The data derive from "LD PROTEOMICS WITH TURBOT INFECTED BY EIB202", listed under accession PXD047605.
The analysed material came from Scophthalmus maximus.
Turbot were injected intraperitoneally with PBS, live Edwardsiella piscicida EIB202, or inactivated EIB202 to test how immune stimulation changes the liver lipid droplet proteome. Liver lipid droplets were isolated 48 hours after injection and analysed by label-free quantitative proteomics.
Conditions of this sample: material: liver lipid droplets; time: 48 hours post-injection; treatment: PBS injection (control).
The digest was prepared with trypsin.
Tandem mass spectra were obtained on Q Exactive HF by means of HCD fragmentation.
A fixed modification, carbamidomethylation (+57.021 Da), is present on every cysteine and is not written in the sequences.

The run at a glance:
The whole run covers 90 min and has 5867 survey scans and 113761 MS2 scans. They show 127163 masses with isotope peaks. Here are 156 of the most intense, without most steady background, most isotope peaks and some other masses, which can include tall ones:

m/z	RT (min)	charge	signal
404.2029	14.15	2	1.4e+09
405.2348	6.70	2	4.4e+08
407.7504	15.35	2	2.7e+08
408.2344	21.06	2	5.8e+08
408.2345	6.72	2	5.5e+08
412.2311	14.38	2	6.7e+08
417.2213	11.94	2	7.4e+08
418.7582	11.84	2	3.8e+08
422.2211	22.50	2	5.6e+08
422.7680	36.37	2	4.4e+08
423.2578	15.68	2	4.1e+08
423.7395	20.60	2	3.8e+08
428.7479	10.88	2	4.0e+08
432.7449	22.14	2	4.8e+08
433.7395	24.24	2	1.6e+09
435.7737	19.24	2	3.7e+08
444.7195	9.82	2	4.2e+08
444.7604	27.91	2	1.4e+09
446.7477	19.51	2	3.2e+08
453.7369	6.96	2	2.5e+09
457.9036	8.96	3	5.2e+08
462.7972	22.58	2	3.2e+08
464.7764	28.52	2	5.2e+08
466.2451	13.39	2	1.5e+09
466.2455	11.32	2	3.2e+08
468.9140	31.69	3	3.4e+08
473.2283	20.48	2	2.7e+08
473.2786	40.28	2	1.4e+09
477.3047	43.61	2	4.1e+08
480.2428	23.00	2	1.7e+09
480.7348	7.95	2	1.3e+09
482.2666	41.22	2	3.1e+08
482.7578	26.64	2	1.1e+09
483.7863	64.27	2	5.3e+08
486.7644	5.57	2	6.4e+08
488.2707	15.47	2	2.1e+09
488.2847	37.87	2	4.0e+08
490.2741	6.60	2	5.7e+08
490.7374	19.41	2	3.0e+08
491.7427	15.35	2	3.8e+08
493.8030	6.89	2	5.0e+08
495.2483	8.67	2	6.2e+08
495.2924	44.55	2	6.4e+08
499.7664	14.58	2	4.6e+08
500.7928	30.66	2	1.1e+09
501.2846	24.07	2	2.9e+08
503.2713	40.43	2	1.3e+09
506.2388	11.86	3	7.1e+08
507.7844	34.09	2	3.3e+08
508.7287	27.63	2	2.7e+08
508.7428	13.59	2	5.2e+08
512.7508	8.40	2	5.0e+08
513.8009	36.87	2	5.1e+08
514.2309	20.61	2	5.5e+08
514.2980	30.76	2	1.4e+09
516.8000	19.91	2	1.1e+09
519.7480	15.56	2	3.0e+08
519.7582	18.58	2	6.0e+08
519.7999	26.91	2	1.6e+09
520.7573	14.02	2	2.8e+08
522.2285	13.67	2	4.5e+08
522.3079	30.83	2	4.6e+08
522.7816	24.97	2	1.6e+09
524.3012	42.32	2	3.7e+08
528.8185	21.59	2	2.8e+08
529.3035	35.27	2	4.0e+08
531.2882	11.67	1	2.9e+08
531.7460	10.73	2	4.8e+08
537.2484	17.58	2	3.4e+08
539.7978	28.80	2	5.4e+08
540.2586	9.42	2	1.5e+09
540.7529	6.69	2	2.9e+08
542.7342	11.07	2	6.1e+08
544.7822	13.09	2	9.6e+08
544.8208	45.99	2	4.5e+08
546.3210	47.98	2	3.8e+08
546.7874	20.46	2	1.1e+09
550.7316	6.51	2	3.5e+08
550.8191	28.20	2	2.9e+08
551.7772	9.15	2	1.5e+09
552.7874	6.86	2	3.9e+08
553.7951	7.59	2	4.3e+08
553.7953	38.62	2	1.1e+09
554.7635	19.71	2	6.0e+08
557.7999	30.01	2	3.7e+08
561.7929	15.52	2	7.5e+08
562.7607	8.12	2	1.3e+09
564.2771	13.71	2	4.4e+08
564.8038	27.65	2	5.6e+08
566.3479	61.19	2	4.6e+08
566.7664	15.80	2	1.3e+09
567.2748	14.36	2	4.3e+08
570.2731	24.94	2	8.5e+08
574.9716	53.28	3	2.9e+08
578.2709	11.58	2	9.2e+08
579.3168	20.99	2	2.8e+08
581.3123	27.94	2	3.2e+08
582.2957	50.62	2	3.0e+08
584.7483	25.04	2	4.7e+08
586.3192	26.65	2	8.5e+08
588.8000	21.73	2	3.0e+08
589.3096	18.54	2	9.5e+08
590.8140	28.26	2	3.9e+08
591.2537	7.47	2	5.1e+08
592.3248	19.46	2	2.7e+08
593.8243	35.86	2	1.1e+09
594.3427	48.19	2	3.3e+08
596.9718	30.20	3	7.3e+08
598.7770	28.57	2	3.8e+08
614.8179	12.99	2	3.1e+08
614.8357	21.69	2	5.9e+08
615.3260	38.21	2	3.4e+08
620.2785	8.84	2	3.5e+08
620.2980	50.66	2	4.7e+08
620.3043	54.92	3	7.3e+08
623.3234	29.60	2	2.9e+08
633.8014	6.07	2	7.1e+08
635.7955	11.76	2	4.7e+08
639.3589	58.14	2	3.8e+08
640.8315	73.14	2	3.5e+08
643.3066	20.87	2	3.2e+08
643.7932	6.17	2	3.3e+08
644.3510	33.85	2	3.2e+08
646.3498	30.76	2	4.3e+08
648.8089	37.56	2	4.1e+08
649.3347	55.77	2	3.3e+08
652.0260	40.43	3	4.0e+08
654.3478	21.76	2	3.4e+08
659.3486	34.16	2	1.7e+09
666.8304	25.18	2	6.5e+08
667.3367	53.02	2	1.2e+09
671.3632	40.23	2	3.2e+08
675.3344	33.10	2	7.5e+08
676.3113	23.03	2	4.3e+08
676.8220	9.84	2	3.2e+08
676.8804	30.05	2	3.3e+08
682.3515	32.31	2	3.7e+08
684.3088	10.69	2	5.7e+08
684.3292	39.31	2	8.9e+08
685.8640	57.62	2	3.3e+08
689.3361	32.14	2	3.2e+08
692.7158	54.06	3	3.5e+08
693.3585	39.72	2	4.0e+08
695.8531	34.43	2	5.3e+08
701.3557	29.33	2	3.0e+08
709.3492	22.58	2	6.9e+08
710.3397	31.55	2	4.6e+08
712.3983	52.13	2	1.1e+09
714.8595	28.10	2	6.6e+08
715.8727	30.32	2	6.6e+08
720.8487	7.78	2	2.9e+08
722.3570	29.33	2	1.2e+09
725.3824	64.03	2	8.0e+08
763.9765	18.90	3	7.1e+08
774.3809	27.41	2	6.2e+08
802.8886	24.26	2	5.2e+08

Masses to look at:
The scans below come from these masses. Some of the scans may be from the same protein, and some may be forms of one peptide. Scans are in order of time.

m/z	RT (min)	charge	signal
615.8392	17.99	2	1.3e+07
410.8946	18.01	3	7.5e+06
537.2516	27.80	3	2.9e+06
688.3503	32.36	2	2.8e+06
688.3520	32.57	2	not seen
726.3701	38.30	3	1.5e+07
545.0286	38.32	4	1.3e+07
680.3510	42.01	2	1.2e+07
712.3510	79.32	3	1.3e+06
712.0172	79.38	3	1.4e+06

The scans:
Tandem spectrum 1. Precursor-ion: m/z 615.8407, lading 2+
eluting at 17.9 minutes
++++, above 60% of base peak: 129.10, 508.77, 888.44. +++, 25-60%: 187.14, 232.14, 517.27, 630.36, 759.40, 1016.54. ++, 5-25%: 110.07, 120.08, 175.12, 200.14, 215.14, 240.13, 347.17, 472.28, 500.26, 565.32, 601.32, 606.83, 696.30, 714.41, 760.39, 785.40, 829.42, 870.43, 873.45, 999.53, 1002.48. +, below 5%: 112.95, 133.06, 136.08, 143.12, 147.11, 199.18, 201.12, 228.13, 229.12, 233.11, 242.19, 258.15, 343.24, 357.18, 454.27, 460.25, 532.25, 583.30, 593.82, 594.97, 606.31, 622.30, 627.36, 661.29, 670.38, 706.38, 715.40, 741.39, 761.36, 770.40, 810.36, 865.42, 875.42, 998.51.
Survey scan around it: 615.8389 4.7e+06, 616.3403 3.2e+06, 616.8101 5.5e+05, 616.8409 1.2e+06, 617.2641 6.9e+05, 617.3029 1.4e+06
Peak labels: 175.12 y1, 232.14 y2, 347.17 y3, 460.25 y4, 517.27 y5, 630.36 y6, 759.40 y7, 888.44 y8, 1016.54 y9, 508.77 y9++, 565.32 y10++, 215.14 b2, 343.24 b3, 472.28 b4, 601.32 b5, 714.41 b6, 999.53 b9, 741.39 y7-H2O, 870.43 y8-H2O, 454.27 b4-H2O, 583.30 b5-H2O, 187.14 a2, 606.83 p-H2O++, 201.12 internal ID-CO, 229.12 internal ID, 240.13 internal KE-H2O, 242.19 internal LK, 258.15 internal KE
Peptide call: TLKEELGIDGR
Match confidence: 99%

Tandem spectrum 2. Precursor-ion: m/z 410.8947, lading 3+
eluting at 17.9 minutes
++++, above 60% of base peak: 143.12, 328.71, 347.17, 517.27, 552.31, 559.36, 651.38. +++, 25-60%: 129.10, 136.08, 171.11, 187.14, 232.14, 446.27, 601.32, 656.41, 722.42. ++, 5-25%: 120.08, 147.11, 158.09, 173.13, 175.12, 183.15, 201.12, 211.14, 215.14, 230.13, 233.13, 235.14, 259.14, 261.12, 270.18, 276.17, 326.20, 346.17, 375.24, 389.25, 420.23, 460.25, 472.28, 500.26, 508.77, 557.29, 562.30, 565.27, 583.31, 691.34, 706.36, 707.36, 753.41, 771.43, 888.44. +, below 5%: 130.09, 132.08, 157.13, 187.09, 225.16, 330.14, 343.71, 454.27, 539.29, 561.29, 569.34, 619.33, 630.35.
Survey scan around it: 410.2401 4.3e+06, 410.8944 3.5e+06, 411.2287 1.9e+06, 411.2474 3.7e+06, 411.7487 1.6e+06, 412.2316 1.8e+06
The same neutral mass as scan 1, at another charge and at about the same time. Recurring here: that scan's y1, y2, y3, y4, y5, y6, y8 and y9++.
Peak labels: 175.12 y1, 232.14 y2, 347.17 y3, 460.25 y4, 517.27 y5, 259.14 y5++, 630.35 y6, 888.44 y8, 508.77 y9++, 215.14 b2, 472.28 b4, 601.32 b5, 771.43 b7, 500.26 b9++, 158.09 y1-NH3, 330.14 y3-NH3, 454.27 b4-H2O, 583.31 b5-H2O, 753.41 b7-H2O, 187.14 a2
Peptide call: TLKEELGIDGR
Match confidence: 99%

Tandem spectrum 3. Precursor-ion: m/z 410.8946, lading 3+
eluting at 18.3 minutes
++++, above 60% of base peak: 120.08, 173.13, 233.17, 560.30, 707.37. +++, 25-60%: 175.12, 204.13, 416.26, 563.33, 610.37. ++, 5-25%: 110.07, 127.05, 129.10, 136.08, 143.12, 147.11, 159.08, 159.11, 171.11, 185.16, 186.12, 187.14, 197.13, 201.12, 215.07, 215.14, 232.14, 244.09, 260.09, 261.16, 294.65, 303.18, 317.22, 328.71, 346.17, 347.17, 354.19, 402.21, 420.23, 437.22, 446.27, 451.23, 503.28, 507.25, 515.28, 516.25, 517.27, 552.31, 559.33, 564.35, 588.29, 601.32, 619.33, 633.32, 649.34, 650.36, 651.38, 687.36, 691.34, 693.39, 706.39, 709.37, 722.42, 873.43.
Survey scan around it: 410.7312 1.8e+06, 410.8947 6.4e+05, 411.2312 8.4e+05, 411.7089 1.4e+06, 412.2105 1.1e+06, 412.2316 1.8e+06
Same precursor as scan 2 and at about the same time. Recurring here: scan 2's b2, b5, y1, y2, y3 and y5.
Peak labels: 175.12 y1, 232.14 y2, 347.17 y3, 517.27 y5, 215.14 b2, 601.32 b5, 197.13 b2-H2O, 187.14 a2
Peptide call: TLKEELGIDGR
Match confidence: 90%

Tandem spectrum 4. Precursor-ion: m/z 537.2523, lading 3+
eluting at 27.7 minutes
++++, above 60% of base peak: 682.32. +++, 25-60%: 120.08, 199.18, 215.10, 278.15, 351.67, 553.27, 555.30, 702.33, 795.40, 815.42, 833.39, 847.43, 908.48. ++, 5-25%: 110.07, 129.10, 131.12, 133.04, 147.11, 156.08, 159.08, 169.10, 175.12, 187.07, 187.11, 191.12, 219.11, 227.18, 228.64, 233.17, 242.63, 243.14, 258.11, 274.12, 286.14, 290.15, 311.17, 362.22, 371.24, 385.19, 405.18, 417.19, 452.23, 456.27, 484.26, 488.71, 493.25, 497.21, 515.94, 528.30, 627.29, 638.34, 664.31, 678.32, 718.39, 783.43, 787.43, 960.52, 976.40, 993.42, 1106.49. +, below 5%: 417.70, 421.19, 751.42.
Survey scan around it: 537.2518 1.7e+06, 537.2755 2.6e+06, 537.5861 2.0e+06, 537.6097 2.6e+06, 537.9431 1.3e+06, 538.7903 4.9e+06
Peak labels: 156.08 y1, 493.25 y4, 833.39 y7, 417.19 y7++, 993.42 y8, 497.21 y8++, 1106.49 y9, 627.29 y10++, 215.10 b2, 286.14 b3, 976.40 y8-NH3, 488.71 y8-NH3++, 187.11 a2, 258.11 internal DAA, 290.15 internal AAF, 405.18 internal DAAF, 421.19 internal FLC, 678.32 internal PNEHTV, 110.07 Imm-H, 120.08 Imm-F, 133.04 Imm-C(cam)
Peptide call: VDAAFLCPNEHTVH
Match confidence: 99%

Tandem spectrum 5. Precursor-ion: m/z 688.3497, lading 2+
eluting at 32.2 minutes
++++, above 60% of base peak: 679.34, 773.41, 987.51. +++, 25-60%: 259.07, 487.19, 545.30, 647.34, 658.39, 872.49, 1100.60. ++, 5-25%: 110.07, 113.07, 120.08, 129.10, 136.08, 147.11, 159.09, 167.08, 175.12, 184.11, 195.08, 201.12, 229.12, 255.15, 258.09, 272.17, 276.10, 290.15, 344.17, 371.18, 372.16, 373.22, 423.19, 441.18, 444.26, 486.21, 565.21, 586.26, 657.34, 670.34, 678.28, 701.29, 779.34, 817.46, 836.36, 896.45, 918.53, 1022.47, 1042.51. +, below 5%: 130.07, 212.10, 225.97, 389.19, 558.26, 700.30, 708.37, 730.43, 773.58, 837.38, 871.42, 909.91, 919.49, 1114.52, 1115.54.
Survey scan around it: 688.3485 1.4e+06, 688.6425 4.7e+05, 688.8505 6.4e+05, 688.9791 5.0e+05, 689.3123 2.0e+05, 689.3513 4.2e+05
Peak labels: 175.12 y1, 272.17 y2, 373.22 y3, 444.26 y4, 545.30 y5, 658.39 y6, 773.41 y7, 872.49 y8, 987.51 y9, 1100.60 y10, 276.10 b2, 255.15 y2-NH3, 212.10 b2-CH4SO, 258.09 b2-H2O, 259.07 b2-NH3, 371.18 b3-H2O, 372.16 b3-NH3, 486.21 b4-H2O, 487.19 b4-NH3, 700.30 b6-H2O, 701.29 b6-NH3, 679.34 p-H2O++, 201.12 internal ID-CO, 229.12 internal ID
Peptide call: QM[Oxidation]IDVDLTATPR
Match confidence: 99%

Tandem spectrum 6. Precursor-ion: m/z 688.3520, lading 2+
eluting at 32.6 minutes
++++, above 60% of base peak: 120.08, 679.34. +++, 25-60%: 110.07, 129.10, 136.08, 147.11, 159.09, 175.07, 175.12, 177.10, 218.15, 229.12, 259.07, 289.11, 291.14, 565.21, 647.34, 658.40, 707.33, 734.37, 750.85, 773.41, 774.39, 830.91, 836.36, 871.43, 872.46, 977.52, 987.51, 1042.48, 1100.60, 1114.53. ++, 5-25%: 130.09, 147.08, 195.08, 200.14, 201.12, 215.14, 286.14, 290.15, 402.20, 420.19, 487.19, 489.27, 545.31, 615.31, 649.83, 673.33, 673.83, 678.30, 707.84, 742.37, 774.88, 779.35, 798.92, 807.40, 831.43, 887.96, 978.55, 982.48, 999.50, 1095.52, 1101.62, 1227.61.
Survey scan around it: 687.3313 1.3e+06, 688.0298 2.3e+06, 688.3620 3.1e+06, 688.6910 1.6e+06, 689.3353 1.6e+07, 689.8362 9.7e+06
Same precursor as scan 5 and at about the same time. Shared peaks include scan 5's y1, y5, y6, y7, y9 and y10.
Peak labels: 175.12 y1, 545.31 y5, 658.40 y6, 773.41 y7, 987.51 y9, 1100.60 y10, 615.31 y11-H2O++, 259.07 b2-NH3, 487.19 b4-NH3, 679.34 p-H2O++
Peptide call: QM[Oxidation]IDVDLTATPR
Match confidence: 90%

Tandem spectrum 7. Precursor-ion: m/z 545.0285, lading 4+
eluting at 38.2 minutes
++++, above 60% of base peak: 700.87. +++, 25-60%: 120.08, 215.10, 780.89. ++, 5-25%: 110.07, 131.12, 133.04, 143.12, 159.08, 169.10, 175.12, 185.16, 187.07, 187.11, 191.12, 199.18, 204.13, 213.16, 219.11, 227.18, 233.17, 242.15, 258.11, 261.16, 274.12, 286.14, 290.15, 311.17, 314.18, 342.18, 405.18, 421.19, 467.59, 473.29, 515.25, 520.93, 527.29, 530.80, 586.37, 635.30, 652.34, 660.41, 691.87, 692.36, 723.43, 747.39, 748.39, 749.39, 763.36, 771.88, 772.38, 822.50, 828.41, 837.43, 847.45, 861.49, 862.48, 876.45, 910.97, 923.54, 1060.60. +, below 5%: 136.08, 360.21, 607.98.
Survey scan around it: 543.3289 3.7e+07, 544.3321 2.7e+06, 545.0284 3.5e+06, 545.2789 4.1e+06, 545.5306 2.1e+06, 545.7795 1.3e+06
Against scan 4, the neutral mass is about 567.35 Da heavier. Recurring here: that scan's b2 and b3. Moved by the same mass, divided by the ion's charge: that scan's y1 to 723.43 (y6 here), y4 to 1060.60 (y9 here), y7++ to 700.87 (y12++ here), y8++ to 780.89 (y13++ here), y10++ to 910.97 (y15++ here).
Peak labels: 175.12 y1, 473.29 y4, 586.37 y5, 723.43 y6, 822.50 y7, 923.54 y8, 1060.60 y9, 530.80 y9++, 700.87 y12++, 467.59 y12+++, 780.89 y13++, 520.93 y13+++, 837.43 y14++, 910.97 y15++, 215.10 b2, 286.14 b3, 691.87 y12-H2O++, 692.36 y12-NH3++, 771.88 y13-H2O++, 772.38 y13-NH3++, 187.11 a2, 159.08 internal DA-CO, 187.07 internal DA, 191.12 internal AF-CO, 199.18 internal II-CO, 219.11 internal AF, 227.18 internal II, 233.17 internal FL-CO, 242.15 internal IQ, 258.11 internal DAA, 261.16 internal FL, 274.12 internal LC, 290.15 internal AAF, 405.18 internal DAAF, 421.19 internal FLC, 110.07 Imm-H, 120.08 Imm-F, 133.04 Imm-C(cam)
Peptide call: VDAAFLCPNEHTVHIIQGR
Match confidence: 99%

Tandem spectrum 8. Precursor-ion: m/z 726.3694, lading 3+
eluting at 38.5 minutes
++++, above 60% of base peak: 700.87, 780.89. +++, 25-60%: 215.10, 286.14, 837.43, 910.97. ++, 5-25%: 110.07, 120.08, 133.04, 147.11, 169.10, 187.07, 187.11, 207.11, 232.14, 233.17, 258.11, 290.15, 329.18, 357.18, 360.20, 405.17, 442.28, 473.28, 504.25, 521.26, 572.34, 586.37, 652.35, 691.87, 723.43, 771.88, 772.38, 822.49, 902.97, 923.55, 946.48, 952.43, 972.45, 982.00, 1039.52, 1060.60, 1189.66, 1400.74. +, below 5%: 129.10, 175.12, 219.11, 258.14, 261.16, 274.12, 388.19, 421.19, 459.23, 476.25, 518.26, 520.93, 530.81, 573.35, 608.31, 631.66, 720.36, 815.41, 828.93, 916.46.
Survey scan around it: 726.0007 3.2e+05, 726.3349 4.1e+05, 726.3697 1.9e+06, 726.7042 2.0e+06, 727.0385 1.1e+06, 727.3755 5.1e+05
Same neutral mass as scan 7, at another charge and at about the same time. Shared peaks include scan 7's y7, y8, y9, y9++, y12++, y13++, y14++ and y15++.
Peak labels: 175.12 y1, 232.14 y2, 360.20 y3, 473.28 y4, 586.37 y5, 723.43 y6, 822.49 y7, 923.55 y8, 1060.60 y9, 530.81 y9++, 1189.66 y10, 652.35 y11++, 1400.74 y12, 700.87 y12++, 780.89 y13++, 837.43 y14++, 910.97 y15++, 946.48 y16++, 982.00 y17++, 1039.52 y18++, 215.10 b2, 286.14 b3, 357.18 b4, 504.25 b5, 691.87 y12-H2O++, 771.88 y13-H2O++, 772.38 y13-NH3++, 187.11 a2, 258.14 a3, 329.18 a4, 476.25 a5, 720.36 p-H2O+++, 187.07 internal DA, 219.11 internal AF, 233.17 internal FL-CO, 258.11 internal DAA, 261.16 internal FL, 274.12 internal LC, 290.15 internal AAF, 405.17 internal DAAF, 421.19 internal FLC, 110.07 Imm-H, 120.08 Imm-F, 133.04 Imm-C(cam)
Peptide call: VDAAFLCPNEHTVHIIQGR
Match confidence: 99%

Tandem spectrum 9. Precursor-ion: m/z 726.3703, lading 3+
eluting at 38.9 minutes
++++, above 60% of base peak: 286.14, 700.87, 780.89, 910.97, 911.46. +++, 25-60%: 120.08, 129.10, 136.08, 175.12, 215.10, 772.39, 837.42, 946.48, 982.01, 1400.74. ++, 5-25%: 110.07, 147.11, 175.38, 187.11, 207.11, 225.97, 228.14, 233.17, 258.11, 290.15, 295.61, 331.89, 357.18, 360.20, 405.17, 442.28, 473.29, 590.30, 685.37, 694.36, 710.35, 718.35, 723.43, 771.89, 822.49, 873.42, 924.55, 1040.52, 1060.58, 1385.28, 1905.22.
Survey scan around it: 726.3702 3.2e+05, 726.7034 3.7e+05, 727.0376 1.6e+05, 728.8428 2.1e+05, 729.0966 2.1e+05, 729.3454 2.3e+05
Same precursor as scan 8 and at about the same time. The peaks in common include that scan's y7, y12, y12++, y13++, y14++, y15++, y16++ and y17++.
Peak labels: 175.12 y1, 360.20 y3, 473.29 y4, 723.43 y6, 822.49 y7, 1400.74 y12, 700.87 y12++, 780.89 y13++, 837.42 y14++, 910.97 y15++, 946.48 y16++, 982.01 y17++, 215.10 b2, 286.14 b3, 357.18 b4, 771.89 y13-H2O++, 772.39 y13-NH3++, 187.11 a2, 258.11 internal DAA, 405.17 internal DAAF, 110.07 Imm-H, 120.08 Imm-F, 911.46 y15++ 13C
Peptide call: VDAAFLCPNEHTVHIIQGR
Match confidence: 99%

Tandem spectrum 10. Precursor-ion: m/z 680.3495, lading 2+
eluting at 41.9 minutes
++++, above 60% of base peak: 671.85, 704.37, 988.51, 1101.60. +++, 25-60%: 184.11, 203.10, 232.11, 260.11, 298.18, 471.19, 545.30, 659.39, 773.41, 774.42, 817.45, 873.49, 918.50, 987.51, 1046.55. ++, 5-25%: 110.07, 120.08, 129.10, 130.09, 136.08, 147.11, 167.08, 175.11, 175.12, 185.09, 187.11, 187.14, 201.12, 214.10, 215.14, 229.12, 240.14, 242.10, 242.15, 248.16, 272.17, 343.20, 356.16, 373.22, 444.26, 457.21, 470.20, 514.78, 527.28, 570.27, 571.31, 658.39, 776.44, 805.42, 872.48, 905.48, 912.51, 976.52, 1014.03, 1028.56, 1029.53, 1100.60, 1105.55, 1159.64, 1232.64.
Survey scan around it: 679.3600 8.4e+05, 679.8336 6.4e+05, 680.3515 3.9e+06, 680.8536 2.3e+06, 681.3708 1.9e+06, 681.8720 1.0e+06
Against scan 5, the neutral mass is about 16.00 Da lighter. Shared peaks include scan 5's y3, y4, y5, y6, y7, y8, y9 and y10. Moved by the same mass: that scan's b2 to 260.11.
Peak labels: 175.12 y1, 272.17 y2, 373.22 y3, 444.26 y4, 545.30 y5, 658.39 y6, 773.41 y7, 872.48 y8, 987.51 y9, 1100.60 y10, 260.11 b2, 242.10 b2-H2O, 356.16 b3-NH3, 470.20 b4-H2O, 471.19 b4-NH3, 232.11 a2
Peptide call: QMIDVDLTATPR
Match confidence: 99%

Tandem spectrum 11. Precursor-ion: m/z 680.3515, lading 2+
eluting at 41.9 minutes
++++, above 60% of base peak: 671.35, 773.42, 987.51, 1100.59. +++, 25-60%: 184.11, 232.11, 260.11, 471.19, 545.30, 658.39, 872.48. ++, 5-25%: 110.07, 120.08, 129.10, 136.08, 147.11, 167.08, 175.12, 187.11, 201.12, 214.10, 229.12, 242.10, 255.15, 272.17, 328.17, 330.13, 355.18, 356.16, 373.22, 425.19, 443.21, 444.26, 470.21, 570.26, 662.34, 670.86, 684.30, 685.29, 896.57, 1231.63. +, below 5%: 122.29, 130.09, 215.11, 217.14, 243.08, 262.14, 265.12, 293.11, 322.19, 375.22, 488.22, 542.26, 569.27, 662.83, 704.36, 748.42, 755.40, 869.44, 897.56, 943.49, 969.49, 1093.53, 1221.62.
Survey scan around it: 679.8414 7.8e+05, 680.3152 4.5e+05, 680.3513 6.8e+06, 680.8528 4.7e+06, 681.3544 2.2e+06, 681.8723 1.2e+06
The same precursor as scan 10 and at about the same time. Recurring here: that scan's y3, y4, y5, y6, y7, y8, y9 and y10.
Peak labels: 175.12 y1, 272.17 y2, 373.22 y3, 444.26 y4, 545.30 y5, 658.39 y6, 773.42 y7, 872.48 y8, 987.51 y9, 1100.59 y10, 1231.63 y11, 260.11 b2, 488.22 b4, 255.15 y2-NH3, 755.40 y7-H2O, 242.10 b2-H2O, 243.08 b2-NH3, 355.18 b3-H2O, 356.16 b3-NH3, 470.21 b4-H2O, 471.19 b4-NH3, 569.27 b5-H2O, 570.26 b5-NH3, 684.30 b6-H2O, 685.29 b6-NH3, 232.11 a2, 671.35 p-H2O++, 201.12 internal ID-CO, 229.12 internal ID, 330.13 internal DVD
Peptide call: QMIDVDLTATPR
Match confidence: 99%

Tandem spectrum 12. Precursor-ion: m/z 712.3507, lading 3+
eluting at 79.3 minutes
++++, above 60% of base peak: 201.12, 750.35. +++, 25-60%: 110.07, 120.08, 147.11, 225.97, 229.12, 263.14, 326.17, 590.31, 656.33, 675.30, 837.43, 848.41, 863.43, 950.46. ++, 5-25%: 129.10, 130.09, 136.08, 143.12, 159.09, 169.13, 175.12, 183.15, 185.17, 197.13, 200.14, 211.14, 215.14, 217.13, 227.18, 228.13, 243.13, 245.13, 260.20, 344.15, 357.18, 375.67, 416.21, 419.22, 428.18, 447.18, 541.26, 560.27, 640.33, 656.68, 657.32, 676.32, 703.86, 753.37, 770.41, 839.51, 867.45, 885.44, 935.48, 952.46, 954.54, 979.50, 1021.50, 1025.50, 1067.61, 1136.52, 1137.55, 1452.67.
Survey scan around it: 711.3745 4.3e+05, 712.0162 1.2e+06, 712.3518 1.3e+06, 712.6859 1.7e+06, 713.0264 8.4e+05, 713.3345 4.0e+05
Peak labels: 147.11 y1, 260.20 y2, 590.31 y6, 750.35 y7, 375.67 y7++, 863.43 y8, 950.46 y9, 1021.50 y10, 1136.52 y11, 848.41 y16++, 229.12 b2, 326.17 b3, 770.41 b7, 885.44 b8, 129.10 y1-H2O, 130.09 y1-NH3, 201.12 a2, 183.15 internal LP-CO, 211.14 internal LP, 217.13 internal PF-CO, 245.13 internal PF, 344.15 internal DLD, 447.18 internal PFSD, 560.27 internal PFSDL, 675.30 internal PFSDLD, 120.08 Imm-F
Peptide call: DLPLPFSDLDASLCGSEGIK via the M+1 peak
Match confidence: 99%

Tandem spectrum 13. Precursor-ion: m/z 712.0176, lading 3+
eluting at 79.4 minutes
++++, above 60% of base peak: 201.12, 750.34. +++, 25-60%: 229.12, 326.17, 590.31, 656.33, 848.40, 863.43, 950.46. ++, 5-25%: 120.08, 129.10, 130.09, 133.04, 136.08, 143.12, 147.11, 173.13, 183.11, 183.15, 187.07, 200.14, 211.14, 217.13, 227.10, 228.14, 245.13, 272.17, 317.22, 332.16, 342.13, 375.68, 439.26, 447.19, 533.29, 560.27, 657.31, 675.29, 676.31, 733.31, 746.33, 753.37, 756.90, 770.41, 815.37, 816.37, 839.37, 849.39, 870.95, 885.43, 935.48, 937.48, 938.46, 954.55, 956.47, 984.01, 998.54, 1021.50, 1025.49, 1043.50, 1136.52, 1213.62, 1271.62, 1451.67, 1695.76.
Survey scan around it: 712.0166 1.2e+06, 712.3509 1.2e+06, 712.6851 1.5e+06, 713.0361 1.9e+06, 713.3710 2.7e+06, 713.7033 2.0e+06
Peak labels: 147.11 y1, 317.22 y3, 533.29 y5, 590.31 y6, 750.34 y7, 375.68 y7++, 863.43 y8, 950.46 y9, 1021.50 y10, 1136.52 y11, 1451.67 y14, 848.40 y16++, 229.12 b2, 326.17 b3, 439.26 b4, 770.41 b7, 885.43 b8, 1271.62 b12, 129.10 y1-H2O, 130.09 y1-NH3, 733.31 y7-NH3, 201.12 a2, 183.15 internal LP-CO, 187.07 internal DA, 211.14 internal LP, 217.13 internal PF-CO, 245.13 internal PF, 332.16 internal PFS, 447.19 internal PFSD, 560.27 internal PFSDL, 675.29 internal PFSDLD, 120.08 Imm-F, 133.04 Imm-C(cam)
Peptide call: DLPLPFSDLDASLCGSEGIK
Match confidence: 99%

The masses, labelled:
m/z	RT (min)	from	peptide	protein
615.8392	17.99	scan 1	TLKEELGIDGR	Hemopexin (A0A6A4TMU4)
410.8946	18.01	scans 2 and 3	TLKEELGIDGR	Hemopexin (A0A6A4TMU4)
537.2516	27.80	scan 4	VDAAFLCPNEHTVH	Hemopexin (A0A6A4TMU4)
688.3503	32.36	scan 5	QM[Oxidation]IDVDLTATPR	Hemopexin (A0A6A4TMU4)
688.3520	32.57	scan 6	QM[Oxidation]IDVDLTATPR	Hemopexin (A0A6A4TMU4)
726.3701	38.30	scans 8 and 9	VDAAFLCPNEHTVHIIQGR	Hemopexin (A0A6A4TMU4)
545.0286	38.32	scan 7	VDAAFLCPNEHTVHIIQGR	Hemopexin (A0A6A4TMU4)
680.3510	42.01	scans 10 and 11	QMIDVDLTATPR	Hemopexin (A0A6A4TMU4)
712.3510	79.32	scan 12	DLPLPFSDLDASLCGSEGIK via the M+1 peak	Hemopexin (A0A6A4TMU4)
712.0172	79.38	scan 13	DLPLPFSDLDASLCGSEGIK	Hemopexin (A0A6A4TMU4)

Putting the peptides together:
- Scans 1, 2, 3, 4, 5, 6, 7, 8, 9, 10, 11, 12 and 13: 5 peptides of Hemopexin (F2P81_002688, A0A6A4TMU4). These scans cover residues 334-375 and 380-399 of its 453 residues.